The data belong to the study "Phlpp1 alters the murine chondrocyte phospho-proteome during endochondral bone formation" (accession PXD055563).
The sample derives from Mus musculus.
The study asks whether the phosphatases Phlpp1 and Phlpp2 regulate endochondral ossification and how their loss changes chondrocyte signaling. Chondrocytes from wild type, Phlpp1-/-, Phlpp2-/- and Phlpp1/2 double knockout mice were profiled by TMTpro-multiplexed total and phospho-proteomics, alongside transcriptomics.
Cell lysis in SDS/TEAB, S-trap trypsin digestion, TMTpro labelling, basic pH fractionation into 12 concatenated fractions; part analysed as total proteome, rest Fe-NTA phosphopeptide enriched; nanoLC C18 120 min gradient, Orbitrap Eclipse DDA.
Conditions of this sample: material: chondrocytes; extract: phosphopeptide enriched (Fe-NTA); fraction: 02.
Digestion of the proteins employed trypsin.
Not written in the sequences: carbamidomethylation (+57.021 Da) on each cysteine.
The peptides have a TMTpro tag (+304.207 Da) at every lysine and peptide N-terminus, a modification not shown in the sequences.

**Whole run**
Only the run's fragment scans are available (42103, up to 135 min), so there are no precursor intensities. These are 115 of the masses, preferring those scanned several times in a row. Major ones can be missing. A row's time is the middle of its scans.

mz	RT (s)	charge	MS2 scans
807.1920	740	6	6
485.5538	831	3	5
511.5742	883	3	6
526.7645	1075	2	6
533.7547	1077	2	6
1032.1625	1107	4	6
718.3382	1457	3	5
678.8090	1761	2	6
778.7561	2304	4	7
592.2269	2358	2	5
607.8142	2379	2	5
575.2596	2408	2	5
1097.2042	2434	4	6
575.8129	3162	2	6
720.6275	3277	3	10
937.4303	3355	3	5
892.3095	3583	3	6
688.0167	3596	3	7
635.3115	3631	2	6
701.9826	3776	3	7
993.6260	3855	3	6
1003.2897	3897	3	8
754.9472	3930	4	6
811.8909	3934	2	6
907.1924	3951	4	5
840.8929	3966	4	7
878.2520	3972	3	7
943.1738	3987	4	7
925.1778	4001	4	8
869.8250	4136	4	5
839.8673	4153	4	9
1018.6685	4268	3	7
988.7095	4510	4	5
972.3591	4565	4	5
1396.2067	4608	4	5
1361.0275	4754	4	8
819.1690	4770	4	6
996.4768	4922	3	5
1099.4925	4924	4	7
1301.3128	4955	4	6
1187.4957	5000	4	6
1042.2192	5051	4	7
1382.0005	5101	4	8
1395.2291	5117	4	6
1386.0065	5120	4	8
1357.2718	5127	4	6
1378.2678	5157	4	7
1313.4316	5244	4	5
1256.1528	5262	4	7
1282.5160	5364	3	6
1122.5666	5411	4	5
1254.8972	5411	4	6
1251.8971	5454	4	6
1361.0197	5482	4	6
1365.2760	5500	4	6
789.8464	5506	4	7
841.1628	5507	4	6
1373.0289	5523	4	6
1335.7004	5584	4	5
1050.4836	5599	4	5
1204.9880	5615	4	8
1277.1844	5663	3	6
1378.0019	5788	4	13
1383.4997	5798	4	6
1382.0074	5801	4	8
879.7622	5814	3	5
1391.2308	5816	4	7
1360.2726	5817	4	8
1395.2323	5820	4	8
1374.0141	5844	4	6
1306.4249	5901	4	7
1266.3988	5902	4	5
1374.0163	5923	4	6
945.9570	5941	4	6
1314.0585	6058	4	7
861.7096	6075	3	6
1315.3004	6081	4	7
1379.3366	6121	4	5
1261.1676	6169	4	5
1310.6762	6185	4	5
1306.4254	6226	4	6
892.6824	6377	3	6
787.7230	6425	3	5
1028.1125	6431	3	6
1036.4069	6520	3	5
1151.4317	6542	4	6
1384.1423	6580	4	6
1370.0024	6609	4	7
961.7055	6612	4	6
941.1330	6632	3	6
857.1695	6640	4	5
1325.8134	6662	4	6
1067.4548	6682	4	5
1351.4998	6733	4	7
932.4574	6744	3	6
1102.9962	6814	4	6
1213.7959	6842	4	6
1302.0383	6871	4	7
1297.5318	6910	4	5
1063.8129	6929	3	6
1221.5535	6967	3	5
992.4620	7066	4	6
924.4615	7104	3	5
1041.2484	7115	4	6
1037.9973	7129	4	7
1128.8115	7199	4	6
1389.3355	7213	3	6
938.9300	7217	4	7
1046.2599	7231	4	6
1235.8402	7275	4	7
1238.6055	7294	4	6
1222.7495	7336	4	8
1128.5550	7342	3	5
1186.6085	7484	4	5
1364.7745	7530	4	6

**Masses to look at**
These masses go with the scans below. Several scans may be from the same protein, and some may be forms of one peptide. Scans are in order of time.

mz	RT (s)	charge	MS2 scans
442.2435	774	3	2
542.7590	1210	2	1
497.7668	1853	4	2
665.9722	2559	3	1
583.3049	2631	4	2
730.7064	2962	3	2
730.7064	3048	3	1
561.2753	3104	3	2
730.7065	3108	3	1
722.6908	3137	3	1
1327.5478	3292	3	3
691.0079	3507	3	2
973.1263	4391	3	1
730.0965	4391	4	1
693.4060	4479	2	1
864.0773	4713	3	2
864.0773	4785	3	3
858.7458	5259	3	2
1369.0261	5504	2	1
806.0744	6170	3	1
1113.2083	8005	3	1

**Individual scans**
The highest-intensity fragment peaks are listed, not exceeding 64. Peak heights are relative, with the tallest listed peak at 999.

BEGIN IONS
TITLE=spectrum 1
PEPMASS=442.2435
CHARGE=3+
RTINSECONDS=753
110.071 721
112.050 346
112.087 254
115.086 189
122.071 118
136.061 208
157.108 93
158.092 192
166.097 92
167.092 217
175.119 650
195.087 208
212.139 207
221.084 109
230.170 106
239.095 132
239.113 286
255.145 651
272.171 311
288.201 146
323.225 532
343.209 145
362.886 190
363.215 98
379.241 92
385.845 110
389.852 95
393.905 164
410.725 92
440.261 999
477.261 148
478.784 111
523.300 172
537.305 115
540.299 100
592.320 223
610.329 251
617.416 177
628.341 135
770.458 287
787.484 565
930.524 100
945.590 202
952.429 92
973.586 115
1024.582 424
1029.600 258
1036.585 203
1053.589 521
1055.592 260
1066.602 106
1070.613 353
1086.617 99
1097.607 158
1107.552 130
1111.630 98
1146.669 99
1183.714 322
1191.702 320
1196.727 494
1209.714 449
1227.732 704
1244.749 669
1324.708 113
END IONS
What it could be:
- RRST[Phospho]PAPR (confidence 0.90)
- RRS[Phospho]TPAPR (confidence 0.10)
These differ only in where the modification sits.
From: E3 ubiquitin-protein ligase UBR5 (Ubr5, Q80TP3)
Fragment ions (best match):
y1 175.12
y2 272.17
y3 343.21
y4 440.26
b2 617.42
y1-H2O 157.11
y1-NH3 158.09
y2-NH3 255.15
y5-H3PO4 523.30
y6-H3PO4 610.33
b4-H3PO4 787.48
p 1324.71
imm R-NH3 112.09

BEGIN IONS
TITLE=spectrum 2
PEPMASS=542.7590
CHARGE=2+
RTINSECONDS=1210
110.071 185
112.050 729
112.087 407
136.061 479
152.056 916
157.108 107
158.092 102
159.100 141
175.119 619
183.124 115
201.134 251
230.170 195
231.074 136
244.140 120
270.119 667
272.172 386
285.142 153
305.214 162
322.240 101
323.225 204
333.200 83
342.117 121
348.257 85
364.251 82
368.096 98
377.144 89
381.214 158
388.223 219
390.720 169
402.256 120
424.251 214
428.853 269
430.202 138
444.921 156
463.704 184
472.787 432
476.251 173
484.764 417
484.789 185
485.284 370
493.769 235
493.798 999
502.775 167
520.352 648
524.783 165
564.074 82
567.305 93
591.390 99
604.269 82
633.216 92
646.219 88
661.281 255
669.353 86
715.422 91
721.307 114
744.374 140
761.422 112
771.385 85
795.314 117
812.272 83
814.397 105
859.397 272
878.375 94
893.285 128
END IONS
What it could be: no confident match

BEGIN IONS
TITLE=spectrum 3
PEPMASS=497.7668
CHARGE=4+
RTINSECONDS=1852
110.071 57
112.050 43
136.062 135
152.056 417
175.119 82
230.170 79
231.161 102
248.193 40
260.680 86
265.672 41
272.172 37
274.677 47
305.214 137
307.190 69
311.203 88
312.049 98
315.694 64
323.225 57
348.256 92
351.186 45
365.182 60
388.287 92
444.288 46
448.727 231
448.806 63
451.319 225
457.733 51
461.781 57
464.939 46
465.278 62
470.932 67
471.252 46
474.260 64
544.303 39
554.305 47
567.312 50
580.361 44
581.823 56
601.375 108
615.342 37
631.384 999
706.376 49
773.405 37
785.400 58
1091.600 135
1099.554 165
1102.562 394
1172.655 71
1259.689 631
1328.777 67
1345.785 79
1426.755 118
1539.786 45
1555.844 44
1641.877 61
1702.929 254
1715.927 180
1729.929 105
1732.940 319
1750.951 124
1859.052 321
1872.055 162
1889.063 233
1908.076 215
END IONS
What it could be:
- RST[Phospho]PAPREEEK (confidence 0.65)
- RS[Phospho]TPAPREEEK (confidence 0.35)
These differ only in where the modification sits.
From: E3 ubiquitin-protein ligase UBR5 (Ubr5, Q80TP3)
Fragment ions (best match):
y1 451.32
y2 580.36
y6 1091.60
y7++ 581.82
y8 1259.69
b1++ 231.16
b2++ 274.68
b3++ 365.18
b2-H2O++ 265.67
b3-H3PO4 631.38
tag ion 305.21

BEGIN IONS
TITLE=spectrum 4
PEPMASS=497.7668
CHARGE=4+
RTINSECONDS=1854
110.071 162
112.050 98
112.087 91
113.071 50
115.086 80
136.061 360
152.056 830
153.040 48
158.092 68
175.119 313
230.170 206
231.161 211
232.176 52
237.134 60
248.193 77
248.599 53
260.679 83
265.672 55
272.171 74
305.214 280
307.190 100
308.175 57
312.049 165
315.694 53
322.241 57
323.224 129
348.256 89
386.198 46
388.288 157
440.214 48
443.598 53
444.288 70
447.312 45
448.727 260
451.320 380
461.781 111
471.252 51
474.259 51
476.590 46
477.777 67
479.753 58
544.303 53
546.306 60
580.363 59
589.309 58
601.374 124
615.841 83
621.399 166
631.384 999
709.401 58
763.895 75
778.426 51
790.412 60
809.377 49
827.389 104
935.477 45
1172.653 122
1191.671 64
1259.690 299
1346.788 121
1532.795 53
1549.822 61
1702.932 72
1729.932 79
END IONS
What it could be:
- RS[Phospho]TPAPREEEK (confidence 0.60)
- RST[Phospho]PAPREEEK (confidence 0.35)
These differ only in where the modification sits.
From: E3 ubiquitin-protein ligase UBR5 (Ubr5, Q80TP3)
Fragment ions (best match):
y1 451.32
y2 580.36
y3 709.40
y6++ 546.31
y8 1259.69
b1++ 231.16
b2-H3PO4++ 265.67
b3-H3PO4 631.38
imm R-NH3 112.09
tag ion 305.21

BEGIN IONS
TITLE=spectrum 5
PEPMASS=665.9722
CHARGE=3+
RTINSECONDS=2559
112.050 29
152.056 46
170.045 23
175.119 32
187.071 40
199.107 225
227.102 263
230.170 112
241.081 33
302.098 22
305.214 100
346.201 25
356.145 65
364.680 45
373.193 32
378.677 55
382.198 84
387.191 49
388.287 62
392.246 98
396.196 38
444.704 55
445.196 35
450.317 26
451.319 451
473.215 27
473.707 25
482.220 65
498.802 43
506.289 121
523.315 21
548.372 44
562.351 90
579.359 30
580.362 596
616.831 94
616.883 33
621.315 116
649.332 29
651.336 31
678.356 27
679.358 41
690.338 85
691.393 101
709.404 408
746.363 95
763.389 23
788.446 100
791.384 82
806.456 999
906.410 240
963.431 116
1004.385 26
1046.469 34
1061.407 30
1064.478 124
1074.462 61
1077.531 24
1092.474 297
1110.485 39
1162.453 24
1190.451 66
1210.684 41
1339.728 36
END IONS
What it could be:
- SNDS[Phospho]TDGEPEEK (confidence 0.85)
- SNDST[Phospho]DGEPEEK (confidence 0.10)
These differ only in where the modification sits.
From: B-TFIID TATA-box binding protein associated factor 1 (Btaf1, E9QAE3)
Fragment ions (best match):
y1 451.32
y2 580.36
y3 709.40
y4 806.46
b1 392.25
b2 506.29
b3 621.32
b6 1004.39
b7 1061.41
b8 1190.45
y2-H2O 562.35
y3-H2O 691.39
y3-H2O++ 346.20
y4-H2O 788.45
b4-H3PO4 690.34
b5-H3PO4 791.38
b6-H3PO4 906.41
b7-H3PO4 963.43
b8-H3PO4 1092.47
a8 1162.45
int GE 187.07
int EP-CO 199.11
int EP 227.10
int DGE 302.10
int EPE 356.15
tag ion 305.21

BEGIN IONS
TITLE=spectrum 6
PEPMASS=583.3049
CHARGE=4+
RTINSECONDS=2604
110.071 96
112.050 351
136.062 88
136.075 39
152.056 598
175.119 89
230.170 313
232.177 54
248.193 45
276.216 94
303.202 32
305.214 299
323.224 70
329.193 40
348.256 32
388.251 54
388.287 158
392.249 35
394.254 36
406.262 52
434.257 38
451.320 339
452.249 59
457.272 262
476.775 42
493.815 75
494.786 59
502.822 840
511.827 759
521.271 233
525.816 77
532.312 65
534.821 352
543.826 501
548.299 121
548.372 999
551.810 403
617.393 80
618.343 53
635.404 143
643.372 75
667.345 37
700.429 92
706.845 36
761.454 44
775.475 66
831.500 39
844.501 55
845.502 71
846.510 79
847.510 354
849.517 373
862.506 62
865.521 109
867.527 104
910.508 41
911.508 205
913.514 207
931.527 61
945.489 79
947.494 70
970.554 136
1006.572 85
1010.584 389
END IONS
What it could be: not identified

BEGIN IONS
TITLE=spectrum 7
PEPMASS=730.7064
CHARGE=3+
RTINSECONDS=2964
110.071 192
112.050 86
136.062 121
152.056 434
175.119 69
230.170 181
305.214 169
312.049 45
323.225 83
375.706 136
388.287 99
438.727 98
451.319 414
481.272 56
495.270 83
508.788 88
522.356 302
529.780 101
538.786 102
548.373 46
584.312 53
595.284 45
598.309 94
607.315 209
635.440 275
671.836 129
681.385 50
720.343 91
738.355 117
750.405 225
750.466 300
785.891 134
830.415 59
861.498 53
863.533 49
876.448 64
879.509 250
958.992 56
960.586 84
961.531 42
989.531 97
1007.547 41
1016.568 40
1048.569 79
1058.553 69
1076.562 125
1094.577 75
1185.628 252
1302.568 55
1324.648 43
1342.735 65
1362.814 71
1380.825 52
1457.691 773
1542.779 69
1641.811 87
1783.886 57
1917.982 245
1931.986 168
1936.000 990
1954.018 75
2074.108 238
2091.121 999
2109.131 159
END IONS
What it could be:
- RSSDGS[Phospho]LSHEDLAK (confidence 0.95)
- RSSDGSLS[Phospho]HEDLAK (confidence 0.05)
These differ only in where the modification sits.
From: Liprin-alpha 1 (Ppfia1, B8QI33)
Fragment ions (best match):
y1 451.32
y2 522.36
y3 635.44
y4 750.47
y5 879.51
y6 1016.57
y6++ 508.79
b4 750.41
b4++ 375.71
y5-H2O 861.50
y10-H3PO4 1342.74
b6-H3PO4 876.45
b6-H3PO4++ 438.73
b7-H3PO4 989.53
b7-H3PO4++ 495.27
b8-H3PO4 1076.56
b8-H3PO4++ 538.79
b9-H3PO4++ 607.32
b10-H3PO4++ 671.84
b11-H3PO4 1457.69
b12-H3PO4++ 785.89
b13-H3PO4 1641.81
imm H 110.07
tag ion 305.21

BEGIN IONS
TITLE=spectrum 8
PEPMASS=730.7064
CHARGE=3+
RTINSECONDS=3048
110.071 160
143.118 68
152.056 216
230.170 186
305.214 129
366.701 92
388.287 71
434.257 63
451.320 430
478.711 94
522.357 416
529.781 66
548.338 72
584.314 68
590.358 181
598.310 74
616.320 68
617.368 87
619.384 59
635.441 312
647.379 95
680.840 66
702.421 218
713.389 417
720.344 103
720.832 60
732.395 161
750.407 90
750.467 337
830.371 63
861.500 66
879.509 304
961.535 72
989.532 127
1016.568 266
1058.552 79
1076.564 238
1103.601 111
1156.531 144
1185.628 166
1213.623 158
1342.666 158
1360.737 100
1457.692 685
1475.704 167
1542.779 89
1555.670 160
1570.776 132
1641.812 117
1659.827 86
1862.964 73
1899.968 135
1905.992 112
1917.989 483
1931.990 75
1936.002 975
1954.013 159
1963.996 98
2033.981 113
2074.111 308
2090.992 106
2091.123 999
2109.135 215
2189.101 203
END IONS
The same precursor as scan 7. A modification may sit on another residue here, which would move the fragments between the two sites. The peaks in common include that scan's y1, y2, y3, y4, y5 and y6.
What it could be:
- RSS[Phospho]DGSLSHEDLAK (confidence 0.60)
- RS[Phospho]SDGSLSHEDLAK (confidence 0.40)
These differ only in where the modification sits.
From: Liprin-alpha 1 (Ppfia1, B8QI33)
Fragment ions (best match):
y1 451.32
y2 522.36
y3 635.44
y4 750.47
y5 879.51
y6 1016.57
y7 1103.60
y10 1360.74
b4 830.37
b10++ 720.83
b11 1555.67
y5-H2O 861.50
b3-H3PO4 617.37
b4-H3PO4 732.40
b4-H3PO4++ 366.70
b6-H2O++ 478.71
b7-H3PO4 989.53
b8-H3PO4 1076.56
b8-H2O 1156.53
b9-H3PO4 1213.62
b10-H3PO4 1342.67
b11-H3PO4 1457.69
b12-H3PO4 1570.78
b13-H3PO4 1641.81
imm H 110.07
tag ion 305.21

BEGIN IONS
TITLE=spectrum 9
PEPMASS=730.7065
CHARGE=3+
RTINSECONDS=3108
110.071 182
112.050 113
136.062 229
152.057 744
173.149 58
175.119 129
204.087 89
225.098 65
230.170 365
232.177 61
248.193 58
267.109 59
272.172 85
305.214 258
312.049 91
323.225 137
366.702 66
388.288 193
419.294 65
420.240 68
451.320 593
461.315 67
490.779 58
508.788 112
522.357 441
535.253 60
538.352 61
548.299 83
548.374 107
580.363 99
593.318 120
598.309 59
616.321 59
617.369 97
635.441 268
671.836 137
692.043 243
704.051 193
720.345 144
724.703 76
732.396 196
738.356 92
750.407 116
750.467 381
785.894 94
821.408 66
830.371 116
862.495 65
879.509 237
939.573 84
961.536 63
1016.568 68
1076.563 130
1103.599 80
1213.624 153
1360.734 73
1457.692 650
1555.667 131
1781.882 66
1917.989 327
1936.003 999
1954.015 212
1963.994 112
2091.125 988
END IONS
Same precursor as scan 7, but 2 min later. A modification may sit on another residue here, which would move the fragments between the two sites. The peaks in common include scan 7's y1, y2, y3, y4, y5, y6 and y6++.
What it could be:
- RS[Phospho]SDGSLSHEDLAK (confidence 0.65)
- RSS[Phospho]DGSLSHEDLAK (confidence 0.35)
These differ only in where the modification sits.
From: Liprin-alpha 1 (Ppfia1, B8QI33)
Fragment ions (best match):
y1 451.32
y2 522.36
y3 635.44
y4 750.47
y5 879.51
y6 1016.57
y6++ 508.79
y7 1103.60
y10 1360.73
b1 461.32
b4 830.37
b11 1555.67
b3-H3PO4 617.37
b4-H3PO4 732.40
b4-H3PO4++ 366.70
b7-H2O++ 535.25
b8-H3PO4 1076.56
b9-H3PO4 1213.62
b10-H3PO4++ 671.84
b11-H3PO4 1457.69
b12-H3PO4++ 785.89
b13-H3PO4++ 821.41
p-H2O+++ 724.70
imm H 110.07
tag ion 305.21

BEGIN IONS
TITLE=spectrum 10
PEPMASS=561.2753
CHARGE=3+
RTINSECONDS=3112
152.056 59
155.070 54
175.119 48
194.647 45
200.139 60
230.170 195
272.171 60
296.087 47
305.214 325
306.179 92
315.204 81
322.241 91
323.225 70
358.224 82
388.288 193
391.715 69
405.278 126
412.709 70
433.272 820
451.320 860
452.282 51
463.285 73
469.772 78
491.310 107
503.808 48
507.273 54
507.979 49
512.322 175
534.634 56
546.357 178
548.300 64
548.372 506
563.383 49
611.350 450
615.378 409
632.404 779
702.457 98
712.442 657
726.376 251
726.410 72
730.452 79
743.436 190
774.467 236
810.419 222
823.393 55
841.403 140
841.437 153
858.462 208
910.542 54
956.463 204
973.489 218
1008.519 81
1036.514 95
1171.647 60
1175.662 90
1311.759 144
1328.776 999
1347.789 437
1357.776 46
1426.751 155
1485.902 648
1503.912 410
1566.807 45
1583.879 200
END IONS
What it could be:
- QLS[Phospho]QDDCK (confidence 0.99)
From: Microtubule-associated serine/threonine-protein kinase 2 (Mast2, Q60592)
Fragment ions:
y1 451.32
y2 611.35
y2++ 306.18
y3 726.38
b1 433.27
b2 546.36
y4-H2O 823.39
b3-H3PO4 615.38
b4-H3PO4 743.44
b5-H3PO4 858.46
b6-H3PO4 973.49
a1 405.28
p++ 841.40
tag ion 305.21

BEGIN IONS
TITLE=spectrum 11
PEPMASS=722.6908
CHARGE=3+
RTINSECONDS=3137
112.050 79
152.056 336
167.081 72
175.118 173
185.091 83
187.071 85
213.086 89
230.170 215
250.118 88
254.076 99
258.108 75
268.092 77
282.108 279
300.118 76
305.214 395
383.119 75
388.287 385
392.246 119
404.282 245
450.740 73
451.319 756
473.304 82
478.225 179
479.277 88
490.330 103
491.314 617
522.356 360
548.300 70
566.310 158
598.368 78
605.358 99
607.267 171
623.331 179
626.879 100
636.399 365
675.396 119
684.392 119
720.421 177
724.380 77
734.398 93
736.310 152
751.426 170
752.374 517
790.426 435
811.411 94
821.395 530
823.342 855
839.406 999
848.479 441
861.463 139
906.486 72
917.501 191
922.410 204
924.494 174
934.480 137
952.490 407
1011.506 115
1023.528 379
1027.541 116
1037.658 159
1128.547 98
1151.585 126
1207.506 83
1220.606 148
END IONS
What it could be:
- SSSGESLAQS[Phospho]PDNAK (confidence 0.99)
From: Serine-rich coiled-coil domain-containing protein 2 (Ccser2, Q3UHI0)
Fragment ions:
y1 451.32
y2 522.36
y3 636.40
y4 751.43
y5 848.48
b1 392.25
b2 479.28
b3 566.31
b4 623.33
b5 752.37
b6 839.41
b7 952.49
b8 1023.53
b9 1151.59
y4-NH3 734.40
y6-H3PO4 917.50
b3-H2O 548.30
b6-H2O 821.40
b7-H2O 934.48
b10-H3PO4 1220.61
a5 724.38
a6 811.41
a7 924.49
int PD-CO 185.09
int GE 187.07
int PD 213.09
tag ion 305.21

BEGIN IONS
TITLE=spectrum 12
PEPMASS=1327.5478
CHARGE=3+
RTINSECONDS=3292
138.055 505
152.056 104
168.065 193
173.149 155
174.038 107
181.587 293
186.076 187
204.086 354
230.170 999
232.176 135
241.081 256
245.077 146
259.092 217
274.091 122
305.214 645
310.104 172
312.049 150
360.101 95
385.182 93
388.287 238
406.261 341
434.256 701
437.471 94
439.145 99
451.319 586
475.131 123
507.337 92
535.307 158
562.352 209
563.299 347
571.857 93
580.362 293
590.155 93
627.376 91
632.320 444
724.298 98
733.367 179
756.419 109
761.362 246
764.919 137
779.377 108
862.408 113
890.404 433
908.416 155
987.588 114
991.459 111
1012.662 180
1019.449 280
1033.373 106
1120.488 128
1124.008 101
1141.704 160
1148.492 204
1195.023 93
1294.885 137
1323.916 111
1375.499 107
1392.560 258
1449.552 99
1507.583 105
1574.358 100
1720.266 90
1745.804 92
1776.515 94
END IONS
What it could be:
- EES[Phospho]EEEEEDDEDDDEEDEEEEKEK (confidence 0.99)
From: Protein DEK (Dek, Q7TNV0)
Fragment ions:
y1 451.32
y2 580.36
y3 1012.66
y4 1141.70
y7++ 764.92
y13++ 1124.01
b1 434.26
b2 563.30
b8 1375.50
y2-H2O 562.35
b3-H3PO4 632.32
b4-H3PO4 761.36
b5-H3PO4 890.40
b6-H3PO4 1019.45
b7-H3PO4 1148.49
b9-H3PO4 1392.56
b10-H3PO4 1507.58
a1 406.26
a2 535.31
p-H3PO4+++ 1294.89
int EE-H2O 241.08
int ED 245.08
int EE 259.09
int EDD 360.10
int DDED 475.13
tag ion 305.21

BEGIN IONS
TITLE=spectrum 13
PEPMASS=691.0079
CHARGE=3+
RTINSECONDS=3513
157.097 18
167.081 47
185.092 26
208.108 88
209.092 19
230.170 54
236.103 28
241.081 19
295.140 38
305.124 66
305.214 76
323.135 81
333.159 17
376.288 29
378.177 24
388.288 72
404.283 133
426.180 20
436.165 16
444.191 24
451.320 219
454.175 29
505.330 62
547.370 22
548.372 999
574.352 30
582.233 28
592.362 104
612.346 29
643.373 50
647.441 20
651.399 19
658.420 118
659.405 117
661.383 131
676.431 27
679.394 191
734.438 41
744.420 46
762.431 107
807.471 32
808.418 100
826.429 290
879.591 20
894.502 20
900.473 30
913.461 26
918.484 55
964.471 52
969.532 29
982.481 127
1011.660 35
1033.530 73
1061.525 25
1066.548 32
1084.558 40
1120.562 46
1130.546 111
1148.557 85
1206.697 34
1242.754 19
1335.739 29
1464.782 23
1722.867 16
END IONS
What it could be:
- VTSSM[Oxidation]SS[Phospho]PSMQPK (confidence 0.98)
From: Liprin-alpha 1 (Ppfia1, B8QI33)
Fragment ions:
y1 451.32
y2 548.37
y3 676.43
y4 807.47
y5 894.50
b1 404.28
b2 505.33
b3 592.36
b4 679.39
b5 826.43
b6 913.46
y3-H2O 658.42
y3-NH3 659.41
b3-H2O 574.35
b4-H2O 661.38
b5-CH4SO 762.43
b5-H2O 808.42
b7-H3PO4 982.48
a1 376.29
a4 651.40
int PS-CO 157.10
int PS-H2O 167.08
int PS 185.09
int PSMQ 444.19
tag ion 305.21

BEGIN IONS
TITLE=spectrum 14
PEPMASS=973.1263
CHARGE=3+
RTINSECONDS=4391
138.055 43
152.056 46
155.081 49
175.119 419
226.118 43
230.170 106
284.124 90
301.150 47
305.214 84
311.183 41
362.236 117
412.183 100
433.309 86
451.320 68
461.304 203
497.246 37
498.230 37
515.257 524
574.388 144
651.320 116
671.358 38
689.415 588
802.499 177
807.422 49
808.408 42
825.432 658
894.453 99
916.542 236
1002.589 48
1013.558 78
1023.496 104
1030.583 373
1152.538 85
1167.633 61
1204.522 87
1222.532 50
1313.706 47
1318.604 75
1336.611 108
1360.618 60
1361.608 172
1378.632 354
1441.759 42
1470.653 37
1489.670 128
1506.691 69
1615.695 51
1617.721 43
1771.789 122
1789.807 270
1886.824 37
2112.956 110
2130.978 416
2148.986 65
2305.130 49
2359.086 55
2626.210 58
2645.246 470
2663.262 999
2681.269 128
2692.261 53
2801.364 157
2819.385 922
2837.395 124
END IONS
What it could be:
- GVLDLNNPGEQPEEES[Phospho]PGRPQDR (confidence 0.99)
From: Histone-lysine N-methyltransferase 2B (Kmt2b, O08550)
Fragment ions:
y1 175.12
y4 515.26
y5 671.36
y7 825.43
b1 362.24
b2 461.30
b3 574.39
b4 689.42
b5 802.50
b6 916.54
b7 1030.58
b10 1313.71
b11 1441.76
y4-H2O 497.25
y4-NH3 498.23
y7-H2O 807.42
y7-NH3 808.41
y8-H3PO4 894.45
y9-H3PO4 1023.50
y10-H3PO4 1152.54
y12-H3PO4 1378.63
y13-H3PO4 1506.69
y16-H3PO4 1789.81
y19-H3PO4 2130.98
y21-H3PO4 2359.09
b7-NH3 1013.56
b9-NH3 1167.63
b19-H3PO4 2305.13
a2 433.31
a7 1002.59
int PG 155.08
int QP 226.12
int PGE 284.12
int PGR 311.18
int PGEQ 412.18
int PGRPQD 651.32
tag ion 305.21

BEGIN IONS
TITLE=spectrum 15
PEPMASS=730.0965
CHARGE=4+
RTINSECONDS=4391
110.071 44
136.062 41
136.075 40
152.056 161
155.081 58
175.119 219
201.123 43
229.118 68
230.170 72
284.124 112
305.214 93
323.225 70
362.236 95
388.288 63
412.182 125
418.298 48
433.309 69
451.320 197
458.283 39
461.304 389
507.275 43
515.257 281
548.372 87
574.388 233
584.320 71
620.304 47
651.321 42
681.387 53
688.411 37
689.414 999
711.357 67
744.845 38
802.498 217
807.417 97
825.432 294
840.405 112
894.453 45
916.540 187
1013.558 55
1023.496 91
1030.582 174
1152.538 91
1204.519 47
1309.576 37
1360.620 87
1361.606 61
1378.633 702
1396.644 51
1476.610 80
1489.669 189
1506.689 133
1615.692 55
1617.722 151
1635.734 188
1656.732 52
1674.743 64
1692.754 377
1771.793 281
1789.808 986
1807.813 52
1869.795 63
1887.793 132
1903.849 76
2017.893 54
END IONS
The same neutral mass as scan 14, in a different charge state and at about the same time. The peaks in common include that scan's b3, b4, b5, b6, b7, y1, y4 and y7.
What it could be:
- GVLDLNNPGEQPEEES[Phospho]PGRPQDR (confidence 0.99)
From: Histone-lysine N-methyltransferase 2B (Kmt2b, O08550)
Fragment ions:
y1 175.12
y4 515.26
y7 825.43
y12 1476.61
y16 1887.79
b1 362.24
b2 461.30
b3 574.39
b4 689.41
b5 802.50
b6 916.54
b7 1030.58
y6-NH3 711.36
y7-H2O 807.42
y8-H3PO4 894.45
y9-H3PO4 1023.50
y10-H3PO4 1152.54
y12-H3PO4 1378.63
y13-H3PO4 1506.69
y14-H3PO4 1635.73
y15-H3PO4 1692.75
y16-H3PO4 1789.81
y17-H3PO4 1903.85
y18-H3PO4 2017.89
b7-NH3 1013.56
a2 433.31
int PG 155.08
int LD-CO 201.12
int LD 229.12
int PGE 284.12
int PGEQ 412.18
int PGRPQD 651.32
tag ion 305.21

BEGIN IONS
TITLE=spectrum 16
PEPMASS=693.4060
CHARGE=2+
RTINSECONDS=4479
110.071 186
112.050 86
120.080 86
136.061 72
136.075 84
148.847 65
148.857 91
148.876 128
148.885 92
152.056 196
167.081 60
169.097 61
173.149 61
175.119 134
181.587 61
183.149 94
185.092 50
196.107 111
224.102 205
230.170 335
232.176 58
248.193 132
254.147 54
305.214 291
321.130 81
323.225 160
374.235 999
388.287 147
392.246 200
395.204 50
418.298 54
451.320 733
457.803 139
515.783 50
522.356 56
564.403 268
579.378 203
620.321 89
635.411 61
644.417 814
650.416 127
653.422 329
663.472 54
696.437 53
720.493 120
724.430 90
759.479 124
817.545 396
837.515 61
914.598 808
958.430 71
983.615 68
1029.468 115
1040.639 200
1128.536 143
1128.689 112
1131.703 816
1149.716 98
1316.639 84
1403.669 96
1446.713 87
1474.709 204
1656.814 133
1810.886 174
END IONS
What it could be:
- S[Phospho]PPGVLK (confidence 0.99)
From: TRAF-type zinc finger domain-containing protein 1 (Trafd1, Q3UDK1)
Fragment ions:
y1 451.32
y2 564.40
y3 663.47
y4 720.49
y5 817.55
y6 914.60
y6++ 457.80
b5-H3PO4 724.43
b6-H3PO4 837.52
p-H3PO4++ 644.42
tag ion 305.21

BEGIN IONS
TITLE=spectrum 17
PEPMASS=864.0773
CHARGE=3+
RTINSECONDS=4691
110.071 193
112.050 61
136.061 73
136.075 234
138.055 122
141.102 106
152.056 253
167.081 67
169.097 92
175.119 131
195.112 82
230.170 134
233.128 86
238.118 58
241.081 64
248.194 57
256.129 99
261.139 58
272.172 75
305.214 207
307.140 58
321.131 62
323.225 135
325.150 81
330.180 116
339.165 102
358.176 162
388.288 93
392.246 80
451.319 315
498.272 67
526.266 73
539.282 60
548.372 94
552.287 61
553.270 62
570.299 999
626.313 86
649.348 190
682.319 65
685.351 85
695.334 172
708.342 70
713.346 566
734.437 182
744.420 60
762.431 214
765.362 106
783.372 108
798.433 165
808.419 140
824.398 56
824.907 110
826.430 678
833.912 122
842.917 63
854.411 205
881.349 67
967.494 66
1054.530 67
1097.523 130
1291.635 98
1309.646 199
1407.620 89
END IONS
What it could be:
- SM[Oxidation]SSIPPYPASSLAGSS[Phospho]PPGSGR (confidence 0.85)
- SM[Oxidation]SSIPPYPASSLAGS[Phospho]SPPGSGR (confidence 0.15)
These differ only in where the modification sits.
From: Liprin-alpha 1 (Ppfia1, B8QI33)
Fragment ions (best match):
y1 175.12
y6 570.30
y9 881.35
y15 1407.62
b1 392.25
b2 539.28
b3 626.31
b4 713.35
b5 826.43
y6-H2O 552.29
y6-NH3 553.27
y9-H3PO4 783.37
y10-H3PO4 854.41
y11-H3PO4 967.49
y12-H3PO4 1054.53
y15-H3PO4 1309.65
y18-H3PO4++ 833.91
b4-CH4SO 649.35
b4-H2O 695.33
b5-CH4SO 762.43
b5-H2O 808.42
a4 685.35
a5 798.43
int PA-CO 141.10
int PA 169.10
int PP 195.11
int PAS-H2O 238.12
int PAS 256.13
int PPGS 339.17
int PPY 358.18
int PPYPA 526.27
imm Y 136.08
tag ion 305.21

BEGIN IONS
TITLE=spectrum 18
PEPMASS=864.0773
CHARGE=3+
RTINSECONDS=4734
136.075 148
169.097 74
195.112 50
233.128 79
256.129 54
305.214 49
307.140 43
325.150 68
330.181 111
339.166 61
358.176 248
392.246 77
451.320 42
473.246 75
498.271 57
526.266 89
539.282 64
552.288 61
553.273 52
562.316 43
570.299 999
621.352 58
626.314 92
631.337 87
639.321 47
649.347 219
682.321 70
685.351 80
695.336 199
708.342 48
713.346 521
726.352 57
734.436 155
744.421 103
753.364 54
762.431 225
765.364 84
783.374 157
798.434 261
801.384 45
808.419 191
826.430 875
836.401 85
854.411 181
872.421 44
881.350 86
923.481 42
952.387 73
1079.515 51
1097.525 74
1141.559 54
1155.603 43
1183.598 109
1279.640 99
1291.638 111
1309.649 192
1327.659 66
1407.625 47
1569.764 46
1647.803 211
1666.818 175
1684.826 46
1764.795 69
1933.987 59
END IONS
The same precursor as scan 17. The peaks in common include that scan's b1, b2, b3, b4, b5, y6, y9 and y15.
What it could be:
- SM[Oxidation]SSIPPYPASSLAGSS[Phospho]PPGSGR (confidence 0.95)
From: Liprin-alpha 1 (Ppfia1, B8QI33)
Fragment ions:
y5 473.25
y6 570.30
y9 881.35
y10 952.39
y15 1407.63
y18 1764.80
b1 392.25
b2 539.28
b3 626.31
b4 713.35
b5 826.43
b6 923.48
b8 1183.60
y6-H2O 552.29
y6-NH3 553.27
y7-H3PO4 639.32
y8-H3PO4 726.35
y9-H3PO4 783.37
y10-H3PO4 854.41
y13-H3PO4 1141.56
y15-H3PO4 1309.65
y17-H3PO4 1569.76
y18-H3PO4 1666.82
b3-CH4SO 562.32
b4-CH4SO 649.35
b4-H2O 695.34
b5-CH4SO 762.43
b5-H2O 808.42
a4 685.35
a5 798.43
a8 1155.60
int PA 169.10
int PP 195.11
int PAS 256.13
int PPGS 339.17
int PPY 358.18
int PPYPA 526.27
imm Y 136.08
tag ion 305.21

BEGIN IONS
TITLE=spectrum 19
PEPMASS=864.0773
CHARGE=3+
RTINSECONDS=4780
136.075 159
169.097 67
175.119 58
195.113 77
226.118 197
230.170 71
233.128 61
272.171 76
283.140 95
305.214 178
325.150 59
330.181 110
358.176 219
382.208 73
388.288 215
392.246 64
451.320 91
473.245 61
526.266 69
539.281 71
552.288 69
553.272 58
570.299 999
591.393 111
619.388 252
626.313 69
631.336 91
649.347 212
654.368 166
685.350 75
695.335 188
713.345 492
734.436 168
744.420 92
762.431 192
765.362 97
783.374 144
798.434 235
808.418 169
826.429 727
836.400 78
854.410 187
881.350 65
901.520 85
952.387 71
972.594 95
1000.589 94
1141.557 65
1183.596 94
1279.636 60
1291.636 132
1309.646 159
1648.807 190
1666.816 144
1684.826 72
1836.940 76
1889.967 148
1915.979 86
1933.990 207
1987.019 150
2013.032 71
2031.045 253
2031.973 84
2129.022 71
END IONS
Same precursor as scan 17. The peaks in common include scan 17's b1, b2, b3, b4, b5, y1, y6 and y9.
What it could be:
- SM[Oxidation]SSIPPYPASSLAGSS[Phospho]PPGSGR (confidence 0.85)
- SM[Oxidation]SSIPPYPASSLAGS[Phospho]SPPGSGR (confidence 0.15)
These differ only in where the modification sits.
From: Liprin-alpha 1 (Ppfia1, B8QI33)
Fragment ions (best match):
y1 175.12
y5 473.25
y6 570.30
y9 881.35
y10 952.39
b1 392.25
b2 539.28
b3 626.31
b4 713.35
b5 826.43
b8 1183.60
y6-H2O 552.29
y6-NH3 553.27
y9-H3PO4 783.37
y10-H3PO4 854.41
y13-H3PO4 1141.56
y15-H3PO4 1309.65
y18-H3PO4 1666.82
b4-CH4SO 649.35
b4-H2O 695.34
b5-CH4SO 762.43
b5-H2O 808.42
a4 685.35
a5 798.43
int PA 169.10
int PP 195.11
int PPY 358.18
int PPYPA 526.27
imm Y 136.08
tag ion 305.21

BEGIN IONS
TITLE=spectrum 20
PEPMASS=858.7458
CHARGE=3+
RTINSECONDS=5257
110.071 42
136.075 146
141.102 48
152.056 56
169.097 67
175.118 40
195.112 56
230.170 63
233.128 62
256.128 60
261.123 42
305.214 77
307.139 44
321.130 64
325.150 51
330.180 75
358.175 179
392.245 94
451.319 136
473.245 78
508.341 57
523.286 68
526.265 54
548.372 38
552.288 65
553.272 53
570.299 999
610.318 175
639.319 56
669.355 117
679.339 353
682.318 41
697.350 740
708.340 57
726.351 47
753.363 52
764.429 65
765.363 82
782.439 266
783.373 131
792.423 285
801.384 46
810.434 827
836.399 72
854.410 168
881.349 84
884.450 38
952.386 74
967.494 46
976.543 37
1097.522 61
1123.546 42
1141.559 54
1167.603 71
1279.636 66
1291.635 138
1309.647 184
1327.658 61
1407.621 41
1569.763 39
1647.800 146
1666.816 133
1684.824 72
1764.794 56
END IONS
Compared with scan 17, the neutral mass is about 15.99 Da lighter. Recurring here: that scan's b1, y1, y6, y9 and y15. Shifted by that mass: scan 17's b2 to 523.29, b3 to 610.32, b4 to 697.35, b5 to 810.43.
What it could be:
- SMSSIPPYPASSLAGSS[Phospho]PPGSGR (confidence 0.95)
From: Liprin-alpha 1 (Ppfia1, B8QI33)
Fragment ions:
y1 175.12
y5 473.25
y6 570.30
y9 881.35
y10 952.39
y15 1407.62
y18 1764.79
b1 392.25
b2 523.29
b3 610.32
b4 697.35
b5 810.43
b8 1167.60
y6-H2O 552.29
y6-NH3 553.27
y7-H3PO4 639.32
y8-H3PO4 726.35
y9-H3PO4 783.37
y10-H3PO4 854.41
y11-H3PO4 967.49
y13-H3PO4 1141.56
y15-H3PO4 1309.65
y17-H3PO4 1569.76
y18-H3PO4 1666.82
b4-H2O 679.34
b5-H2O 792.42
a4 669.36
a5 782.44
int PA-CO 141.10
int PA 169.10
int PP 195.11
int PY-CO 233.13
int PAS 256.13
int PY 261.12
int PPY 358.18
int PPYPA 526.27
imm Y 136.08
tag ion 305.21

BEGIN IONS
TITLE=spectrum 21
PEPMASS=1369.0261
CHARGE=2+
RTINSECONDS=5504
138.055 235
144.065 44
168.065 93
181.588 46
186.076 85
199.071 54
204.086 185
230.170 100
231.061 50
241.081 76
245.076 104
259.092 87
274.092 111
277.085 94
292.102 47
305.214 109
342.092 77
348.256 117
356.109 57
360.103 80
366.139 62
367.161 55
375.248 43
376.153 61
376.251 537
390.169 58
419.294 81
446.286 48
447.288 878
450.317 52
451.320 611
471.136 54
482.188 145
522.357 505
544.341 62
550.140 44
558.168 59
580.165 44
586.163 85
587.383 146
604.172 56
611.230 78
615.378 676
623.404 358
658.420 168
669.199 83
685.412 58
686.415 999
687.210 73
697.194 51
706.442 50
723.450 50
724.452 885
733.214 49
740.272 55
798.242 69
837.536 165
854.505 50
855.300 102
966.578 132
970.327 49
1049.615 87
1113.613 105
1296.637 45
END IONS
What it could be: none found

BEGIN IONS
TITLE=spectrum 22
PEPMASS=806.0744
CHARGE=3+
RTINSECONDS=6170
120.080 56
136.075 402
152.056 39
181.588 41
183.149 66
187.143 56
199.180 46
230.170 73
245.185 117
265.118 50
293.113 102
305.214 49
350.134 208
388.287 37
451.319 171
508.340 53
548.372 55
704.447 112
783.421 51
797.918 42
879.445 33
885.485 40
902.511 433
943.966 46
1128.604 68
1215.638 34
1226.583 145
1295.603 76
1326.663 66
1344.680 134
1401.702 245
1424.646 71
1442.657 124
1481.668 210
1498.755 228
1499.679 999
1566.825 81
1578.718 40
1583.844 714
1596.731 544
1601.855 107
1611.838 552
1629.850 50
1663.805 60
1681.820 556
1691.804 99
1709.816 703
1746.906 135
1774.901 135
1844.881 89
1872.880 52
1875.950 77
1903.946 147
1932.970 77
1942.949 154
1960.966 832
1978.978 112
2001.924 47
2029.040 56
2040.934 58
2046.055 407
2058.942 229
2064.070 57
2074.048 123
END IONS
What it could be:
- SRRES[Phospho]PESEGPIYEGLIL (confidence 0.99)
From: Vacuolar protein sorting-associated protein 35 (Vps35, Q9EQH3)
Fragment ions:
y2 245.19
b3 704.45
b7 1226.58
b9 1442.66
b10 1499.68
b11 1596.73
b12 1709.82
b13 1872.88
b14 2001.92
b15 2058.94
b5-H3PO4 902.51
b7-H3PO4 1128.60
b8-H3PO4 1215.64
b8-H2O 1295.60
b9-H3PO4 1344.68
b9-H2O 1424.65
b10-H3PO4 1401.70
b10-H2O 1481.67
b11-H3PO4 1498.76
b11-H2O 1578.72
b12-H3PO4 1611.84
b12-H2O 1691.80
b13-H3PO4 1774.90
b14-H3PO4 1903.95
b15-H3PO4 1960.97
b15-H2O 2040.93
b16-H3PO4 2074.05
a12 1681.82
a13 1844.88
int YE-CO 265.12
int YE 293.11
int YEG 350.13
imm Y 136.08
tag ion 305.21

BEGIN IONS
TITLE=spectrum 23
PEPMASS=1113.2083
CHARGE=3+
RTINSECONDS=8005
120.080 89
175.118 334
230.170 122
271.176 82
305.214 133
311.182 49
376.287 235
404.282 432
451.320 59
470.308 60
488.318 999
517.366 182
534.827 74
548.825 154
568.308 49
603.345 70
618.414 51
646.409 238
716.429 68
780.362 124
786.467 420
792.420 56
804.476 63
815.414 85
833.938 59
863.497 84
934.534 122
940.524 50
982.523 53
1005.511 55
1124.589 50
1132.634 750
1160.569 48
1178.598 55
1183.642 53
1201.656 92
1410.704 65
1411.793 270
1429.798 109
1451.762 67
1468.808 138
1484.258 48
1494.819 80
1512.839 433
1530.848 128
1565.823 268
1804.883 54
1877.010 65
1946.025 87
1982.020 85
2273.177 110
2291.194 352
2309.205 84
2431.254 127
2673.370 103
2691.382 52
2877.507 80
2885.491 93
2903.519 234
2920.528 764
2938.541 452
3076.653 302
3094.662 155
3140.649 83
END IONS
What it could be:
- VLEAS[Phospho]PGRPSSM[Oxidation]DTPLS[Phospho]PTAFIDSILR (confidence 0.90)
From: Heat shock factor protein 1 (Hsf1, P38532)
Fragment ions:
y1 175.12
y4 488.32
y5 603.35
y6 716.43
y7 863.50
y8 934.53
y10 1132.63
b1 404.28
b2 517.37
b3 646.41
y2-NH3 271.18
y4-H2O 470.31
y11-H3PO4 1201.66
y13-H3PO4 1411.79
y14-H3PO4 1512.84
y22-H3PO4++ 1178.60
b5-H3PO4 786.47
b8-H3PO4++ 548.83
b13-H3PO4++ 815.41
a1 376.29
a3 618.41
int PGR 311.18
imm F 120.08
tag ion 305.21

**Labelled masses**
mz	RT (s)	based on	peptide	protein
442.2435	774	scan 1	RRST[Phospho]PAPR (site uncertain)	Ubr5
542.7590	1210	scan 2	unlabelled	-
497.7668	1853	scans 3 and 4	RST[Phospho]PAPREEEK (site uncertain)	Ubr5
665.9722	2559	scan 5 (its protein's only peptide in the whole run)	SNDS[Phospho]TDGEPEEK (site uncertain)	Btaf1 (rests on one peptide)
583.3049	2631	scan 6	unlabelled	-
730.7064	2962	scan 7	RSSDGS[Phospho]LSHEDLAK (site uncertain)	Ppfia1
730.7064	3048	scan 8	RSS[Phospho]DGSLSHEDLAK (site uncertain)	Ppfia1
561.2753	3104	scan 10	QLS[Phospho]QDDCK	Mast2
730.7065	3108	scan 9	RS[Phospho]SDGSLSHEDLAK (site uncertain)	Ppfia1
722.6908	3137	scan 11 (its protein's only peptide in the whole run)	SSSGESLAQS[Phospho]PDNAK	Ccser2 (rests on one peptide)
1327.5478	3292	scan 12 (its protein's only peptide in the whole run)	EES[Phospho]EEEEEDDEDDDEEDEEEEKEK	Dek (rests on one peptide)
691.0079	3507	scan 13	VTSSM[Oxidation]SS[Phospho]PSMQPK	Ppfia1
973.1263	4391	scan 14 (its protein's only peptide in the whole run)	GVLDLNNPGEQPEEES[Phospho]PGRPQDR	Kmt2b (rests on one peptide)
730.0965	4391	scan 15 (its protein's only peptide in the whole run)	GVLDLNNPGEQPEEES[Phospho]PGRPQDR	Kmt2b (rests on one peptide)
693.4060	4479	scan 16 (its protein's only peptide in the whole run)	S[Phospho]PPGVLK	Trafd1 (rests on one peptide)
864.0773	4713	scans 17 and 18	SM[Oxidation]SSIPPYPASSLAGSS[Phospho]PPGSGR	Ppfia1
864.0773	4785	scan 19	SM[Oxidation]SSIPPYPASSLAGSS[Phospho]PPGSGR (site uncertain)	Ppfia1
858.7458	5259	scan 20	SMSSIPPYPASSLAGSS[Phospho]PPGSGR	Ppfia1
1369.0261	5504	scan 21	unlabelled	-
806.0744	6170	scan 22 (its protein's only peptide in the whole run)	SRRES[Phospho]PESEGPIYEGLIL	Vps35 (rests on one peptide)
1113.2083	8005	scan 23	VLEAS[Phospho]PGRPSSM[Oxidation]DTPLS[Phospho]PTAFIDSILR	Hsf1

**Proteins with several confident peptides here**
- Scans 1, 3 and 4: 2 peptides of E3 ubiquitin-protein ligase UBR5 (Ubr5, Q80TP3). These scans cover residues 628-639 of its 2792 residues.
- Scans 7, 8, 9, 13, 17, 18, 19 and 20: 3 peptides of Liprin-alpha 1 (Ppfia1, B8QI33). These scans cover residues 237-250, 701-723 and 1231-1243 of its 1267 residues.